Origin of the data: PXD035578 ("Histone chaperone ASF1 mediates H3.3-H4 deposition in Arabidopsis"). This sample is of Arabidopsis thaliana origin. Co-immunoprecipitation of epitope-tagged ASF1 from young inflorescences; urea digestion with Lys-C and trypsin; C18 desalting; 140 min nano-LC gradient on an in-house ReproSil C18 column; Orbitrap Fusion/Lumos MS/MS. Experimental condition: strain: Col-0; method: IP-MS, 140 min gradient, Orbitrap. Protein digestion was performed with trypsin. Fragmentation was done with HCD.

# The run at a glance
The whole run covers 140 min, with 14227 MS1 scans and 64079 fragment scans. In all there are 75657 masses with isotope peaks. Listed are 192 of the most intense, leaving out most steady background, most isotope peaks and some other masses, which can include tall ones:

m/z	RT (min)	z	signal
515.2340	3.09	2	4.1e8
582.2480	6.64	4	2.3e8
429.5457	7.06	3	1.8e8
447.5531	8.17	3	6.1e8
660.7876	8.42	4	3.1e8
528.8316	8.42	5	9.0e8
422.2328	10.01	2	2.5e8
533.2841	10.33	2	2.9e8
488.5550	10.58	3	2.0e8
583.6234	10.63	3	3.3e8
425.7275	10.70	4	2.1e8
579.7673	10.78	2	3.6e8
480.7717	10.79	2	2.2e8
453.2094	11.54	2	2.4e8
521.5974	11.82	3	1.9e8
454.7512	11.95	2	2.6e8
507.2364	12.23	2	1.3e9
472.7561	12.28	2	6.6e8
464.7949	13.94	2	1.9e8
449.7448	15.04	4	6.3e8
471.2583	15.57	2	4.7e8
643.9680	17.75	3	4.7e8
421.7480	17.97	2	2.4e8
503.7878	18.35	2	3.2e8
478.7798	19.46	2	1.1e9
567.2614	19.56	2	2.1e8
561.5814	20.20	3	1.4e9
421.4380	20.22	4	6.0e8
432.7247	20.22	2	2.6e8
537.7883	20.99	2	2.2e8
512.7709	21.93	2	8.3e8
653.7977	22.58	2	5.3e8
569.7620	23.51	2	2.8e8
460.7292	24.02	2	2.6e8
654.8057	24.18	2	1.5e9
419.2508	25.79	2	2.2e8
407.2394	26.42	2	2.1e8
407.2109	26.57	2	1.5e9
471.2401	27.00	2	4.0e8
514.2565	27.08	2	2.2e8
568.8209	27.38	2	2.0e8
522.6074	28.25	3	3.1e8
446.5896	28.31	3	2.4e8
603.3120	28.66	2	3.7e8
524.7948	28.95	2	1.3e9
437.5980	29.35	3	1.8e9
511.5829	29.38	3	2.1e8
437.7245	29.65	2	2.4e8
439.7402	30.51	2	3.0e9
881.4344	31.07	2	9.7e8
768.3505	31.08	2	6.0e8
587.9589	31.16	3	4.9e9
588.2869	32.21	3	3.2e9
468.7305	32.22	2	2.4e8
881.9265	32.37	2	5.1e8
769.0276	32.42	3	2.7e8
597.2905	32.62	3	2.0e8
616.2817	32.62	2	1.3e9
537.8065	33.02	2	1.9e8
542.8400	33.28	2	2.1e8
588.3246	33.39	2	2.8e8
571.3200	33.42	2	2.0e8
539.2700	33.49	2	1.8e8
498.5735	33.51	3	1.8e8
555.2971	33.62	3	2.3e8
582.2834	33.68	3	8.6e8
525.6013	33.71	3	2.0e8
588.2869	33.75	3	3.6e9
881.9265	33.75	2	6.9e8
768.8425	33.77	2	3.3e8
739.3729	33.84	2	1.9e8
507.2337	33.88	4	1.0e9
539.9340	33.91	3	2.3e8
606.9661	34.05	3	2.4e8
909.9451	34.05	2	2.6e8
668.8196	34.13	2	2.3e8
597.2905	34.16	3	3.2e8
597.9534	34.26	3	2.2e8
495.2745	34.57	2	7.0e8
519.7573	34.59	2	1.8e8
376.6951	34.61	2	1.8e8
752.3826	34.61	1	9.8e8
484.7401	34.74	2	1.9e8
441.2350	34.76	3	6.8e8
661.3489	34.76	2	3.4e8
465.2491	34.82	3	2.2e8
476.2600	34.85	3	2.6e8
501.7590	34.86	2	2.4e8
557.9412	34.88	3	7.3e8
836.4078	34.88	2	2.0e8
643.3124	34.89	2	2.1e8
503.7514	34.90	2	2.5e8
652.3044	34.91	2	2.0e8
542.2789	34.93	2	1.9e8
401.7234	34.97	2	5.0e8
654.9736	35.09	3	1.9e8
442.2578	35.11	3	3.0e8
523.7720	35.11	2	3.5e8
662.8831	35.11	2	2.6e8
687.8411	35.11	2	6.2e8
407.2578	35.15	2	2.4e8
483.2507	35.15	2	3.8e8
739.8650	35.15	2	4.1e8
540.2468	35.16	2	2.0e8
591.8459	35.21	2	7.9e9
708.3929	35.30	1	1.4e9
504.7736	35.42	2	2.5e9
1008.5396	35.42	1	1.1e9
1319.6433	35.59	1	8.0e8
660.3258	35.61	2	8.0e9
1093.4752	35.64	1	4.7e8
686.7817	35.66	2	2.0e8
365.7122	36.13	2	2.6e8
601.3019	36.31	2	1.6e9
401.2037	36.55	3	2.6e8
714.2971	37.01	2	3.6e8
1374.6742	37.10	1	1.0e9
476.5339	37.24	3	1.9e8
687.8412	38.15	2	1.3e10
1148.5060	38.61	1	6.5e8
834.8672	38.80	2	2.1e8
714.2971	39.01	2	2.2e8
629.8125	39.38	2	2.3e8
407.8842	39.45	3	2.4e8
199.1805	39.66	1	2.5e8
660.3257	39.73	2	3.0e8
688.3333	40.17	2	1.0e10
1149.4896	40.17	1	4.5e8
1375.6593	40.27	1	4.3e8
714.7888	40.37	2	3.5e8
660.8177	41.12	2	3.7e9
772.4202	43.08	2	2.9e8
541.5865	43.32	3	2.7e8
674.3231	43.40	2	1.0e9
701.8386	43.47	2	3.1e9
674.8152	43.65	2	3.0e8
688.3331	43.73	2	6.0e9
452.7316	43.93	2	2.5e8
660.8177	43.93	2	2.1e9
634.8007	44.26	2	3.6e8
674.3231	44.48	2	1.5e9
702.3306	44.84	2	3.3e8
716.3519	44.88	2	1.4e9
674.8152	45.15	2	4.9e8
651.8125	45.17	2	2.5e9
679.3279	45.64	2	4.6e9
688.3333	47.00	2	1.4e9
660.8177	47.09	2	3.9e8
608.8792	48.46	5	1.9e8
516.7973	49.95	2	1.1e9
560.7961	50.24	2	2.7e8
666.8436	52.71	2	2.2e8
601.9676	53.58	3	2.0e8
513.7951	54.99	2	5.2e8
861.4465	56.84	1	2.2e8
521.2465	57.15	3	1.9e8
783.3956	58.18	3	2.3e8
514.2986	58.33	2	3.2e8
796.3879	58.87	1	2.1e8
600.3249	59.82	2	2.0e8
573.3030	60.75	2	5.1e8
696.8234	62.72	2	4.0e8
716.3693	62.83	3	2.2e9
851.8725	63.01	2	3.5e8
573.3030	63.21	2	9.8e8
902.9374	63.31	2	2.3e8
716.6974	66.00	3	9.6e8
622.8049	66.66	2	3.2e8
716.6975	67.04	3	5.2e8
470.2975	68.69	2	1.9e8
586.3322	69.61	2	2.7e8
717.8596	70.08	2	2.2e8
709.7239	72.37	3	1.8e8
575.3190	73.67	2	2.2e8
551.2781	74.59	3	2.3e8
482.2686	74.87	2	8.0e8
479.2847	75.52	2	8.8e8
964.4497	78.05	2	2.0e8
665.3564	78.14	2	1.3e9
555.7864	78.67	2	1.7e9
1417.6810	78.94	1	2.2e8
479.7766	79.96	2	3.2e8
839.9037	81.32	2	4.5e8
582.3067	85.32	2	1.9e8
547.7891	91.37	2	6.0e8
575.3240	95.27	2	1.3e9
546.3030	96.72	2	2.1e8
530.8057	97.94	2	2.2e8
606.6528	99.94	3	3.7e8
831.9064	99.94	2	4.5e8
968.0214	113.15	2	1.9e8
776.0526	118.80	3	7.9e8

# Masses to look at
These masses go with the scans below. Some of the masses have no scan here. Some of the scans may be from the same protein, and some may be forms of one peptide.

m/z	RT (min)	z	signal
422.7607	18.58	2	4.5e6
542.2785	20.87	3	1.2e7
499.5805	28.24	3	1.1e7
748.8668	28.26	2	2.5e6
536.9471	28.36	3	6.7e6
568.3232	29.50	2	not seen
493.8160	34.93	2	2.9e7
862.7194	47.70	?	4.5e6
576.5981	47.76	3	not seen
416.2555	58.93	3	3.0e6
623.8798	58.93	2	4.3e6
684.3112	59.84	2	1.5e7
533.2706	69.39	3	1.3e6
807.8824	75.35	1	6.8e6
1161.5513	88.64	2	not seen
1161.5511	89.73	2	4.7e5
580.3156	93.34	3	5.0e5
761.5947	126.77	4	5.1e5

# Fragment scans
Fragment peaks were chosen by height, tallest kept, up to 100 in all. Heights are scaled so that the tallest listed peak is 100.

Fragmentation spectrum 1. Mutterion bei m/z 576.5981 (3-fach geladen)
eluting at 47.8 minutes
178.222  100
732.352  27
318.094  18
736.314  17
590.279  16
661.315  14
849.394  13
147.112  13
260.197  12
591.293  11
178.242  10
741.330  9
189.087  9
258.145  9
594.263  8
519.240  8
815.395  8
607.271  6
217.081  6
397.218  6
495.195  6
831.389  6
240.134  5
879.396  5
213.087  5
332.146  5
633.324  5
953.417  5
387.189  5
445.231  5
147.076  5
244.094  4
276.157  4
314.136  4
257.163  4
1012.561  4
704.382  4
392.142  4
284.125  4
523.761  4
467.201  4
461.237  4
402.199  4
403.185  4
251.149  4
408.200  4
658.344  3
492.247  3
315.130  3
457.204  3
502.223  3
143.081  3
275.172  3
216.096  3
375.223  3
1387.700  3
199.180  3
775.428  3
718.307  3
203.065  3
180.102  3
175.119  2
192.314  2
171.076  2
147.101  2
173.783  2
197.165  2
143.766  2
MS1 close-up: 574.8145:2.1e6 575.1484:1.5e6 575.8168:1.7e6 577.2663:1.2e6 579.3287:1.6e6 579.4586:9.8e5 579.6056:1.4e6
Identified fragments:
- 147.112: y1
- 189.087: a2
- 217.081: b2
- 258.145: y2-H2O
- 276.157: y2
- 315.130: ANE internal
- 387.189: y3-H2O
- 392.142: FDE internal
- 492.247: b4
- 502.223: y4-NH3
- 519.240: y4
- 590.279: y5
- 607.271: b5
- 661.315: y6
- 718.307: b6-H2O
- 732.352: y7
- 736.314: b6
- 815.395: y8-CH4SO
- 831.389: b7-H2O
- 849.394: b7
- 879.396: y8
Best match: SEKFDELM(+15.99)AAANEEK (almost certain)

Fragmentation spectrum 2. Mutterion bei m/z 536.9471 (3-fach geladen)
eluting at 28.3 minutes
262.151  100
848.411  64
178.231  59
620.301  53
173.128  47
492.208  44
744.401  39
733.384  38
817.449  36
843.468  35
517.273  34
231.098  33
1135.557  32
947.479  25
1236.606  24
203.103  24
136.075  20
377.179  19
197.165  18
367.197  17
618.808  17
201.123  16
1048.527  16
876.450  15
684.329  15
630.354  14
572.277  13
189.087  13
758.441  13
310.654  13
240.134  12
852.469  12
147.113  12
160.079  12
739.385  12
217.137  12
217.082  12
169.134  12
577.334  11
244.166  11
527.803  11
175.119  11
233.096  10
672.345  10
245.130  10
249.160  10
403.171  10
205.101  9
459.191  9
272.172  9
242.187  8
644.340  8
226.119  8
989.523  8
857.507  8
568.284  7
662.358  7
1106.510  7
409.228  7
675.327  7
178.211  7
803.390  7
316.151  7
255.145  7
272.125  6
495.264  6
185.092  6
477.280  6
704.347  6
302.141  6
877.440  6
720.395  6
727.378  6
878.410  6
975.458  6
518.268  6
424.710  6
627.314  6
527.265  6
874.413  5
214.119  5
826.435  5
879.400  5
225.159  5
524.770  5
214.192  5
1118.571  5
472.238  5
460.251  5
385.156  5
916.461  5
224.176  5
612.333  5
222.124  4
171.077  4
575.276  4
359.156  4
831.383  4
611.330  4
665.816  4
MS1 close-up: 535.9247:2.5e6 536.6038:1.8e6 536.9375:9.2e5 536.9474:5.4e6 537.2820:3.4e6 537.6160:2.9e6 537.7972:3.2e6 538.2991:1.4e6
Identified fragments:
- 171.077: TS-H2O internal
- 173.128: TV-CO internal
- 175.119: y1
- 189.087: TS internal
- 201.123: TV internal
- 205.101: MT-CO internal
- 214.192: a2
- 217.137: IM-CO internal
- 224.176: b2-H2O
- 225.159: b2-NH3
- 233.096: MT internal
- 242.187: b2
- 245.130: IM internal
- 262.151: y2
- 302.141: y5-NH3++
- 310.654: y5++
- 316.151: TVD internal
- 359.156: KDD internal
- 367.197: y6++
- 377.179: y3
- 424.710: y7++
- 472.238: DIKD internal
- 492.208: y4
- 524.770: y9++
- 568.284: y10++
- 618.808: y11++
- 620.301: y5
- 644.340: b6-H2O
- 662.358: b6
- 675.327: y12-H2O++
- 684.329: y12++
- 733.384: y6
- 744.401: b7-NH3
- 831.383: y7-NH3
- 848.411: y7
- 876.450: b8
- 947.479: y8
- 1048.527: y9
- 1135.557: y10
- 1236.606: y11
Best match: KIMTSTVDIKDDSR (almost certain)

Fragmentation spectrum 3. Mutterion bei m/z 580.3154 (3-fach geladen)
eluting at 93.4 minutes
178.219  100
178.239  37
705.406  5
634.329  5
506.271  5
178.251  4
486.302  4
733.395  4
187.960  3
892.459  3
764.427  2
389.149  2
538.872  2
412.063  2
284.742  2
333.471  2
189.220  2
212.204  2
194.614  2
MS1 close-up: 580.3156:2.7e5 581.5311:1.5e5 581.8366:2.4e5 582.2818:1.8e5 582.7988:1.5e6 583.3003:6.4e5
Identified fragments:
- 486.302: y4
- 506.271: b4
- 634.329: b5
- 705.406: a6
- 733.395: b6
- 892.459: y7
Best match: RSVYQVLENYTLPR as its M+1 isotope (highly likely)

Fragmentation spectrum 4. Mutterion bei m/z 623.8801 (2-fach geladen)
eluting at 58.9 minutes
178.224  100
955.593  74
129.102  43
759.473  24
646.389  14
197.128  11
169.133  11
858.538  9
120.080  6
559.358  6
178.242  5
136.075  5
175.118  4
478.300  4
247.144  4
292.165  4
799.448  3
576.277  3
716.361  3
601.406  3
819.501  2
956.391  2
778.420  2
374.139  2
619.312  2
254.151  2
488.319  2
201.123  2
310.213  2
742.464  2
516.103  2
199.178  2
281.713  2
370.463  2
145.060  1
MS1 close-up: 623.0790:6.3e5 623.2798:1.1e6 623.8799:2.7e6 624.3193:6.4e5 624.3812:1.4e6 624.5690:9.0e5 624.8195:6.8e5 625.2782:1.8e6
Identified fragments:
- 136.075: immonium Y
- 175.118: y1
- 292.165: b2
- 310.213: PVI internal
- 478.300: y9++
- 559.358: y5
- 646.389: y6
- 759.473: y7
- 858.538: y8
- 955.593: y9
Best match: YKPVISGIITR (almost certain)

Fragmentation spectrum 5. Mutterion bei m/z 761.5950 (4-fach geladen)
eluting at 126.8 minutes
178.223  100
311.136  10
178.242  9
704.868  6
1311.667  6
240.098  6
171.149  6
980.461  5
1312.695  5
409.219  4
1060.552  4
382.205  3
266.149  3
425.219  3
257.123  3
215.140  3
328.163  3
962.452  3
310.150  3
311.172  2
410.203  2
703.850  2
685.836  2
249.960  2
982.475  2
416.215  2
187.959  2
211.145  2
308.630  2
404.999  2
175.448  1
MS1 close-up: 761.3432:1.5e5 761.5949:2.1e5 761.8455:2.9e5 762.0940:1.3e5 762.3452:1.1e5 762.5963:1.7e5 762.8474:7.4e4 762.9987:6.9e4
Identified fragments: none made
Best match: none found

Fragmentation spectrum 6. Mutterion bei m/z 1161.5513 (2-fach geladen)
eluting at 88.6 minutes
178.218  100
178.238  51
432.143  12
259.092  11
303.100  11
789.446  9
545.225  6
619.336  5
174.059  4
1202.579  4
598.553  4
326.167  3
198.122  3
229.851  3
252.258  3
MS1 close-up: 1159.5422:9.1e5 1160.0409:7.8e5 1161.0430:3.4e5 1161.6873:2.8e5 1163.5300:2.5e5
Identified fragments:
- 174.059: b1
- 303.100: b2
- 432.143: b3
- 545.225: b4
- 619.336: y5
- 789.446: y7
Best match: (+42.01)-MEEITEGVNNM(+15.99)NLAVDTQKK (highly likely)

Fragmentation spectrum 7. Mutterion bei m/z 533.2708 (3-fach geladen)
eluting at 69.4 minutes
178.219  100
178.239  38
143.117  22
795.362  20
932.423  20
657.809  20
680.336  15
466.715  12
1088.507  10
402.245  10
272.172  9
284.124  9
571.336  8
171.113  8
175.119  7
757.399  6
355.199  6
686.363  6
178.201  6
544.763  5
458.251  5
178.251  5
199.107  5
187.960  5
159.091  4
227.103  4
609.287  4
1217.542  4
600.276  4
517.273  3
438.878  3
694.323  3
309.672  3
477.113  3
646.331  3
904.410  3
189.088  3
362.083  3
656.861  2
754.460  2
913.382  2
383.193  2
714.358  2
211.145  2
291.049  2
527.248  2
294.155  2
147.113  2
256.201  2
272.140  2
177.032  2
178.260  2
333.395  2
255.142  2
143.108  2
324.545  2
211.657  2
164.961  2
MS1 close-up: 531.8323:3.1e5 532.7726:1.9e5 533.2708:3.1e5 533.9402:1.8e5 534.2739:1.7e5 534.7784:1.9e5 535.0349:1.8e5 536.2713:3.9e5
Identified fragments:
- 143.117: a2
- 171.113: b2
- 175.119: y1
- 256.201: a3
- 284.124: PEG internal
- 294.155: GVH internal
- 383.193: PEGV internal
- 402.245: y3
- 466.715: y7++
- 517.273: y4
- 544.763: y9++
- 600.276: y10-H2O++
- 609.287: y10++
- 657.809: y11++
- 680.336: y5
- 795.362: y6
- 932.423: y7
- 1088.507: y9
- 1217.542: y10
Best match: GILPEGVHDYDLNR (almost certain)

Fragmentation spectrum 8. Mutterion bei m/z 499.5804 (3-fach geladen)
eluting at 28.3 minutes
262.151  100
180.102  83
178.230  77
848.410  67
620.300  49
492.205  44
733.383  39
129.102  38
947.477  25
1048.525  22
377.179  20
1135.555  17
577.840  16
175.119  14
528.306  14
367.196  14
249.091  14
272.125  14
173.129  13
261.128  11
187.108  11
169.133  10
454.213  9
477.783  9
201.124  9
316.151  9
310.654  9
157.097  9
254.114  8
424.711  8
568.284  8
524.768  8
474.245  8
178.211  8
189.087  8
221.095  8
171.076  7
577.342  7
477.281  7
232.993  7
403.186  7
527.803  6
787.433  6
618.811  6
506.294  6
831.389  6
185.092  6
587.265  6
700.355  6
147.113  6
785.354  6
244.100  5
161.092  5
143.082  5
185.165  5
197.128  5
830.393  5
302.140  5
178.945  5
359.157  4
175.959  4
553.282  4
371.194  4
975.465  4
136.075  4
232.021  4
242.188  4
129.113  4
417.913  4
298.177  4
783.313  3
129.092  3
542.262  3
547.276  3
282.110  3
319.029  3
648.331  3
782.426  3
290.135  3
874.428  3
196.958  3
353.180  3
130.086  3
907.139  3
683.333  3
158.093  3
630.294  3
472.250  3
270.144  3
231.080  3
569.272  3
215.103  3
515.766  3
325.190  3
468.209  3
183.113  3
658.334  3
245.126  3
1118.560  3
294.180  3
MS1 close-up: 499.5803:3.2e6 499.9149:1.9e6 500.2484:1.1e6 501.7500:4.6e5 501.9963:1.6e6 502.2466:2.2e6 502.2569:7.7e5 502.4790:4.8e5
Against scan 2, the neutral mass is about 112.10 Da lighter. Shared peaks include that scan's y7, y7++, y8, y9, y9++, y10, y10++ and y11++.
Identified fragments:
- 129.113: immonium R
- 158.093: y1-NH3
- 161.092: TS-CO internal
- 171.076: TS-H2O internal
- 173.129: TV-CO internal
- 175.119: y1
- 183.113: TV-H2O internal
- 187.108: VD-CO internal
- 189.087: TS internal
- 197.128: b2-CH4SO
- 201.124: TV internal
- 215.103: VD internal
- 221.095: M(+15.99)T-CO internal
- 231.080: M(+15.99)T-H2O internal
- 242.188: IK internal
- 245.126: y2-NH3
- 249.091: M(+15.99)T internal
- 261.128: b2
- 262.151: y2
- 272.125: TST-H2O internal
- 290.135: TST internal
- 298.177: b3-CH4SO
- 302.140: y5-NH3++
- 310.654: y5++
- 316.151: TVD internal
- 359.157: KDD internal
- 367.196: y6++
- 377.179: y3
- 403.186: STVD internal
- 424.711: y7++
- 474.245: y8++
- 492.205: y4
- 515.766: y9-H2O++
- 524.768: y9++
- 568.284: y10++
- 618.811: y11++
- 620.300: y5
- 700.355: b7-CH4SO
- 733.383: y6
- 830.393: y7-H2O
- 831.389: y7-NH3
- 848.410: y7
- 947.477: y8
- 1048.525: y9
- 1135.555: y10
Best match: IM(+15.99)TSTVDIKDDSR (almost certain)

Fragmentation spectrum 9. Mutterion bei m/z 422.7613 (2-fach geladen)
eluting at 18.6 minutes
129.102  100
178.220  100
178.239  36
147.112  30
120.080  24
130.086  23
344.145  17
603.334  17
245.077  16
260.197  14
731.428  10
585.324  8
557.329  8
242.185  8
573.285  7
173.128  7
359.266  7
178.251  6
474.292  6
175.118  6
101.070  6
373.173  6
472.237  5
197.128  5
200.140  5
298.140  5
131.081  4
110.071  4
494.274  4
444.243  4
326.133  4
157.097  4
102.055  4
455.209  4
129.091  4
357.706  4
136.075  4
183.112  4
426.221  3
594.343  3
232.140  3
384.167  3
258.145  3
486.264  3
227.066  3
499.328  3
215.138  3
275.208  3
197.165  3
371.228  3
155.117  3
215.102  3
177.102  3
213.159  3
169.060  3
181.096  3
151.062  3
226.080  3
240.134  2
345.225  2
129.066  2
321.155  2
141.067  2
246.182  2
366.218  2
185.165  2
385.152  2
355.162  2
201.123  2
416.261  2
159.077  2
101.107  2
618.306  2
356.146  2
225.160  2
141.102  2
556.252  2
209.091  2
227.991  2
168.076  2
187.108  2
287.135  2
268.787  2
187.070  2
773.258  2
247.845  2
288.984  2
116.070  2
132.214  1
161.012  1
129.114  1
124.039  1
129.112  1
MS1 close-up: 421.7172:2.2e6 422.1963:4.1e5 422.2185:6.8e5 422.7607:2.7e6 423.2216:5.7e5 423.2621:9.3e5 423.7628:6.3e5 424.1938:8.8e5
Identified fragments:
- 101.107: immonium K
- 102.055: immonium E
- 129.102: y1-H2O
- 130.086: y1-NH3
- 147.112: y1
- 225.160: b2-NH3
- 242.185: b2
- 260.197: y2
- 357.706: y6-NH3++
- 366.218: y6++
- 371.228: b3
- 474.292: y4
- 557.329: a5
- 585.324: b5
- 603.334: y5
- 731.428: y6
Best match: IKEVDLK (about even)

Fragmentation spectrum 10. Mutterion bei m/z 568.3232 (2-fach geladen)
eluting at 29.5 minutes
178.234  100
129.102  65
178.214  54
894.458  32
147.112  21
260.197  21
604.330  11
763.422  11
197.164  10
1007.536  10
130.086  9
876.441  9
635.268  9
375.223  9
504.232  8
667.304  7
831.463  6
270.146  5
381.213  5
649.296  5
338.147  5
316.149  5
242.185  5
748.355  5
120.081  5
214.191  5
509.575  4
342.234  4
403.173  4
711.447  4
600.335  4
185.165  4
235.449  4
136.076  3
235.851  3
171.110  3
Relative to scan 2, this peptide measures about 473.19 Da lighter. Shared peaks include scan 2's b2 and b8. Shifted by that mass: that scan's y5 to 147.112 (y1 here), y6 to 260.197 (y2 here), y7 to 375.223 (y3 here), y11 to 763.422 (y7 here).
Identified fragments:
- 129.102: y1-H2O
- 130.086: y1-NH3
- 147.112: y1
- 214.191: a2
- 242.185: b2
- 260.197: y2
- 316.149: TVD internal
- 375.223: y3
- 381.213: b7++
- 763.422: y7
- 876.441: b8
- 894.458: y8
- 1007.536: y9
Best match: KIMTSTVDIK (almost certain)

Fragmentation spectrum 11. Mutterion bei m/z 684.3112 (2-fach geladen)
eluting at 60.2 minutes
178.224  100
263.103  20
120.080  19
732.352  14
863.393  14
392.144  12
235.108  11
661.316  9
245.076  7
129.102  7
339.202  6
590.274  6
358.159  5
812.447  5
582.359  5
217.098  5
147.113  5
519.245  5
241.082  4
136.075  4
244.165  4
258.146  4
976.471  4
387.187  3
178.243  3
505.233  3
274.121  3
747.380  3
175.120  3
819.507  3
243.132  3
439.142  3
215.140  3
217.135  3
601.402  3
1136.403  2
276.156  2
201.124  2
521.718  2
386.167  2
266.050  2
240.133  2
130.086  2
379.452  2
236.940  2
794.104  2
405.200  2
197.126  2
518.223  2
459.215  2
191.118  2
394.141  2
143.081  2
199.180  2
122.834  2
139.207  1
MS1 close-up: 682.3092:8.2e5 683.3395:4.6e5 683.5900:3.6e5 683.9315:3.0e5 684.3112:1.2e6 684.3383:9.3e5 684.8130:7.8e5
Against scan 1, the neutral mass is about 360.16 Da lighter. The peaks in common include scan 1's y1, y2, y4, y5, y6 and y7.
Identified fragments:
- 120.080: immonium F
- 129.102: y1-H2O
- 130.086: y1-NH3
- 147.113: y1
- 235.108: a2
- 258.146: y2-H2O
- 263.103: b2
- 274.121: MAA internal
- 276.156: y2
- 358.159: DEL internal
- 386.167: AANE internal
- 387.187: y3-H2O
- 392.144: b3
- 405.200: y3
- 505.233: b4
- 519.245: y4
- 590.274: y5
- 661.316: y6
- 732.352: y7
- 863.393: y8
- 976.471: y9
Best match: FDELMAAANEEK (almost certain)

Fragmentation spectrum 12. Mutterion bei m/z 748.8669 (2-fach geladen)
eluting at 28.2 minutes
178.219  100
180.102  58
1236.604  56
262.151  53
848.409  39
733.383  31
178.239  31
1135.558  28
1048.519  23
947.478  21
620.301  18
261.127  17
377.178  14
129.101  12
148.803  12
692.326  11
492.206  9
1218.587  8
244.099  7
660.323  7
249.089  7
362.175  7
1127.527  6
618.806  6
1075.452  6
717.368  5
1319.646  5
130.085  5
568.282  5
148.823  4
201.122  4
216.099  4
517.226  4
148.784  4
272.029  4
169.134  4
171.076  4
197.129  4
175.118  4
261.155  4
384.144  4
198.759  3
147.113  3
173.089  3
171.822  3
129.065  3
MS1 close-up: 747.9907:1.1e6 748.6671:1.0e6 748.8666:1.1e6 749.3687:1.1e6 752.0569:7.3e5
Same neutral mass as scan 8, at another charge and at about the same time. The peaks in common include scan 8's y5, y6, y7, y8, y9, y10, y10++ and y11++.
Identified fragments:
- 175.118: y1
- 197.129: b2-CH4SO
- 201.122: TV internal
- 249.089: M(+15.99)T internal
- 261.127: b2
- 262.151: y2
- 362.175: b3
- 377.178: y3
- 492.206: y4
- 568.282: y10++
- 618.806: y11++
- 620.301: y5
- 660.323: y12-CH4SO++
- 692.326: y12++
- 733.383: y6
- 848.409: y7
- 947.478: y8
- 1048.519: y9
- 1135.558: y10
- 1218.587: y11-H2O
- 1236.604: y11
- 1319.646: y12-CH4SO
Best match: IM(+15.99)TSTVDIKDDSR (almost certain)

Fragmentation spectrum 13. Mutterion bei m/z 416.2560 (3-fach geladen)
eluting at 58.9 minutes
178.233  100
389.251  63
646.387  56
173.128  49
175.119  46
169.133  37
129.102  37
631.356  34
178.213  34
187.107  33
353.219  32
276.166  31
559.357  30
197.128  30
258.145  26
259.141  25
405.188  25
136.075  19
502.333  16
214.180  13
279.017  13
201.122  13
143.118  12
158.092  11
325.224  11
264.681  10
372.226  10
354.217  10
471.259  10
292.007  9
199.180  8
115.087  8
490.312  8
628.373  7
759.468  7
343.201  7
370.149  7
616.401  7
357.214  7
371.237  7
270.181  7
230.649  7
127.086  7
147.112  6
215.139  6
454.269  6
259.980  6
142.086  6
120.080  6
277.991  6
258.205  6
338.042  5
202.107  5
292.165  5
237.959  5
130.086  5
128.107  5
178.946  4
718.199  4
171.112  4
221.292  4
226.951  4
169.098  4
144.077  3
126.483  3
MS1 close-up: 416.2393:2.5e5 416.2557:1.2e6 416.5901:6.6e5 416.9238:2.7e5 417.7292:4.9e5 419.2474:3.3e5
Same neutral mass as scan 4, at another charge and at about the same time. The peaks in common include that scan's b2, y1, y5, y6 and y7.
Identified fragments:
- 136.075: immonium Y
- 158.092: y1-NH3
- 175.119: y1
- 258.145: ISG internal
- 259.141: y2-NH3
- 276.166: y2
- 292.165: b2
- 325.224: KPV internal
- 357.214: VISG internal
- 371.237: y3-H2O
- 372.226: y3-NH3
- 389.251: y3
- 454.269: PVISG internal
- 471.259: b4-NH3
- 502.333: y4
- 559.357: y5
- 628.373: y6-H2O
- 646.387: y6
- 759.468: y7
Best match: YKPVISGIITR (almost certain)

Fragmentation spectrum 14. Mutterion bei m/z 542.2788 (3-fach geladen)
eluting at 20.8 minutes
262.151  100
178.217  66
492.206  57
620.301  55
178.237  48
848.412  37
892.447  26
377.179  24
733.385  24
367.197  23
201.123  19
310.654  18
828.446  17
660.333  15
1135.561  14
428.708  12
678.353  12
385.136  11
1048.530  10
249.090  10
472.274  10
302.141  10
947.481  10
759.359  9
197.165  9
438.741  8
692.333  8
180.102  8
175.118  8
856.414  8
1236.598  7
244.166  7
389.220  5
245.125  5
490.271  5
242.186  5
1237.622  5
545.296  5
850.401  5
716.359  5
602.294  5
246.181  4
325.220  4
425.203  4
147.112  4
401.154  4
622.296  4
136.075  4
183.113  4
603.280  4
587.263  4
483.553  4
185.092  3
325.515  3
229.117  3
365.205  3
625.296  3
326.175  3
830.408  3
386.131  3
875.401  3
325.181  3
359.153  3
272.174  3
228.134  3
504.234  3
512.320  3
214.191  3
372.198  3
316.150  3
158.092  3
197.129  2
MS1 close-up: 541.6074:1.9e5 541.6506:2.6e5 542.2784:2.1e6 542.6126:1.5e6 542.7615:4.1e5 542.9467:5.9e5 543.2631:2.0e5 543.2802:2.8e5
Relative to scan 2, this peptide measures about 16.00 Da heavier. Recurring here: that scan's y5++, y6, y6++, y7, y8, y9, y10 and y11. Moved by the same mass, divided by the ion's charge: scan 2's b6 to 678.353, b8 to 892.447, y12++ to 692.333.
Identified fragments:
- 158.092: y1-NH3
- 175.118: y1
- 183.113: TV-H2O internal
- 201.123: TV internal
- 214.191: a2
- 229.117: DI internal
- 242.186: b2
- 245.125: y2-NH3
- 249.090: M(+15.99)T internal
- 262.151: y2
- 302.141: y5-NH3++
- 310.654: y5++
- 316.150: TVD internal
- 367.197: y6++
- 372.198: b3-NH3
- 377.179: y3
- 389.220: b3
- 490.271: b4
- 492.206: y4
- 602.294: y5-H2O
- 603.280: y5-NH3
- 620.301: y5
- 678.353: b6
- 692.333: y12++
- 716.359: y6-NH3
- 733.385: y6
- 828.446: b8-CH4SO
- 830.408: y7-H2O
- 848.412: y7
- 892.447: b8
- 947.481: y8
- 1048.530: y9
- 1135.561: y10
- 1236.598: y11
Best match: KIM(+15.99)TSTVDIKDDSR (almost certain)

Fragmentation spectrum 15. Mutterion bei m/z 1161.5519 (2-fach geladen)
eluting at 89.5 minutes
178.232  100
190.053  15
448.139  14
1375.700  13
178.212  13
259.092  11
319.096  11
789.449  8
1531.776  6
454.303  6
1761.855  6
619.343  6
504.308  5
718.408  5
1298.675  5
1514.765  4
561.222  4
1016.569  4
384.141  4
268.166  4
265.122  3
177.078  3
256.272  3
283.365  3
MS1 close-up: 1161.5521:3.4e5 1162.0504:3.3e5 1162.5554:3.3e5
Identified fragments:
- 190.053: b1
- 319.096: b2
- 384.141: b3-CH4SO
- 448.139: b3
- 504.308: y4
- 561.222: b4
- 619.343: y5
- 718.408: y6
- 789.449: y7
- 1016.569: y9
- 1375.700: y12
- 1514.765: y14-NH3
- 1531.776: y14
- 1761.855: y16
Best match: (+42.01)-M(+15.99)EEITEGVNNMNLAVDTQKK (almost certain)

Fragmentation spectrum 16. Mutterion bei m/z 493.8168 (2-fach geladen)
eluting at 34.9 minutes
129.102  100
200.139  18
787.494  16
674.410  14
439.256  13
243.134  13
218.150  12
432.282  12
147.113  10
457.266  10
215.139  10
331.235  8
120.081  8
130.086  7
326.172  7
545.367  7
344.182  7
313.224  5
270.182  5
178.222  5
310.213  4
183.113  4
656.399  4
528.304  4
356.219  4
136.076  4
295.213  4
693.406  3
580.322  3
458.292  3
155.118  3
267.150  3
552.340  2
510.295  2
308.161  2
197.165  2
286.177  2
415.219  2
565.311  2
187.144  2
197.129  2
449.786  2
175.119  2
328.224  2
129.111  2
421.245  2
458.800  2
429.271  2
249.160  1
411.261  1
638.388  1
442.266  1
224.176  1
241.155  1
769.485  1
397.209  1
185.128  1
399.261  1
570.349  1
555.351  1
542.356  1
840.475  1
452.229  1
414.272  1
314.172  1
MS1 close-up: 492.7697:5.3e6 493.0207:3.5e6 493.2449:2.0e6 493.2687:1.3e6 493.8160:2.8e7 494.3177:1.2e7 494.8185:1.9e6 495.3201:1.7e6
Identified fragments:
- 129.102: y1-H2O
- 130.086: y1-NH3
- 147.113: y1
- 183.113: b2-NH3
- 200.139: b2
- 218.150: y2
- 286.177: TLA internal
- 295.213: b3-H2O
- 310.213: ITL-H2O internal
- 313.224: b3
- 326.172: EIT-H2O internal
- 328.224: ITL internal
- 331.235: y3
- 344.182: EIT internal
- 356.219: IEI internal
- 399.261: ITLA internal
- 414.272: y4-H2O
- 432.282: y4
- 442.266: b4
- 449.786: y8-NH3++
- 457.266: IEIT internal
- 545.367: y5
- 555.351: b5
- 638.388: b6-H2O
- 656.399: b6
- 674.410: y6
- 769.485: b7
- 787.494: y7
Best match: AKIEITLAK (almost certain)

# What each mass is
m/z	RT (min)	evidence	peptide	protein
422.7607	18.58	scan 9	IKEVDLK (uncertain)	-
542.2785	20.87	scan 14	KIM(+15.99)TSTVDIKDDSR	IRP5
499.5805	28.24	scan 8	IM(+15.99)TSTVDIKDDSR	IRP5
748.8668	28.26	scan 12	IM(+15.99)TSTVDIKDDSR	IRP5
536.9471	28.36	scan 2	KIMTSTVDIKDDSR	IRP5
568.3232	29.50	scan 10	KIMTSTVDIK	IRP5
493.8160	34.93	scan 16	AKIEITLAK	IRP5
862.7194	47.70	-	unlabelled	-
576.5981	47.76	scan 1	SEKFDELM(+15.99)AAANEEK	IRP5
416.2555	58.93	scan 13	YKPVISGIITR	Uncharacterized protein (F4HXM8)
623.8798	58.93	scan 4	YKPVISGIITR	Uncharacterized protein (F4HXM8)
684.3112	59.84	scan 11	FDELMAAANEEK	IRP5
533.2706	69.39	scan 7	GILPEGVHDYDLNR	Uncharacterized protein (F4HXM8)
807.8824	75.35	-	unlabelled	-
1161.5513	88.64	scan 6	(+42.01)-MEEITEGVNNM(+15.99)NLAVDTQKK	IRP5
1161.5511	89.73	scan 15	(+42.01)-M(+15.99)EEITEGVNNMNLAVDTQKK	IRP5
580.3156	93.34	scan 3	RSVYQVLENYTLPR as its M+1 isotope	Uncharacterized protein (F4HXM8)
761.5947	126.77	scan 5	unlabelled	-

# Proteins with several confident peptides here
- Scans 1, 2, 6, 8, 10, 11, 12, 14, 15 and 16: 7 peptides of Alba DNA/RNA-binding protein (IRP5, Q9LP53). These scans cover residues 1-20, 78-91 and 98-121 of its 130 residues.
- Scans 3, 4, 7 and 13: 3 peptides of Uncharacterized protein (At1g02813, F4HXM8). These scans cover residues 23-50 and 74-84 of its 149 residues.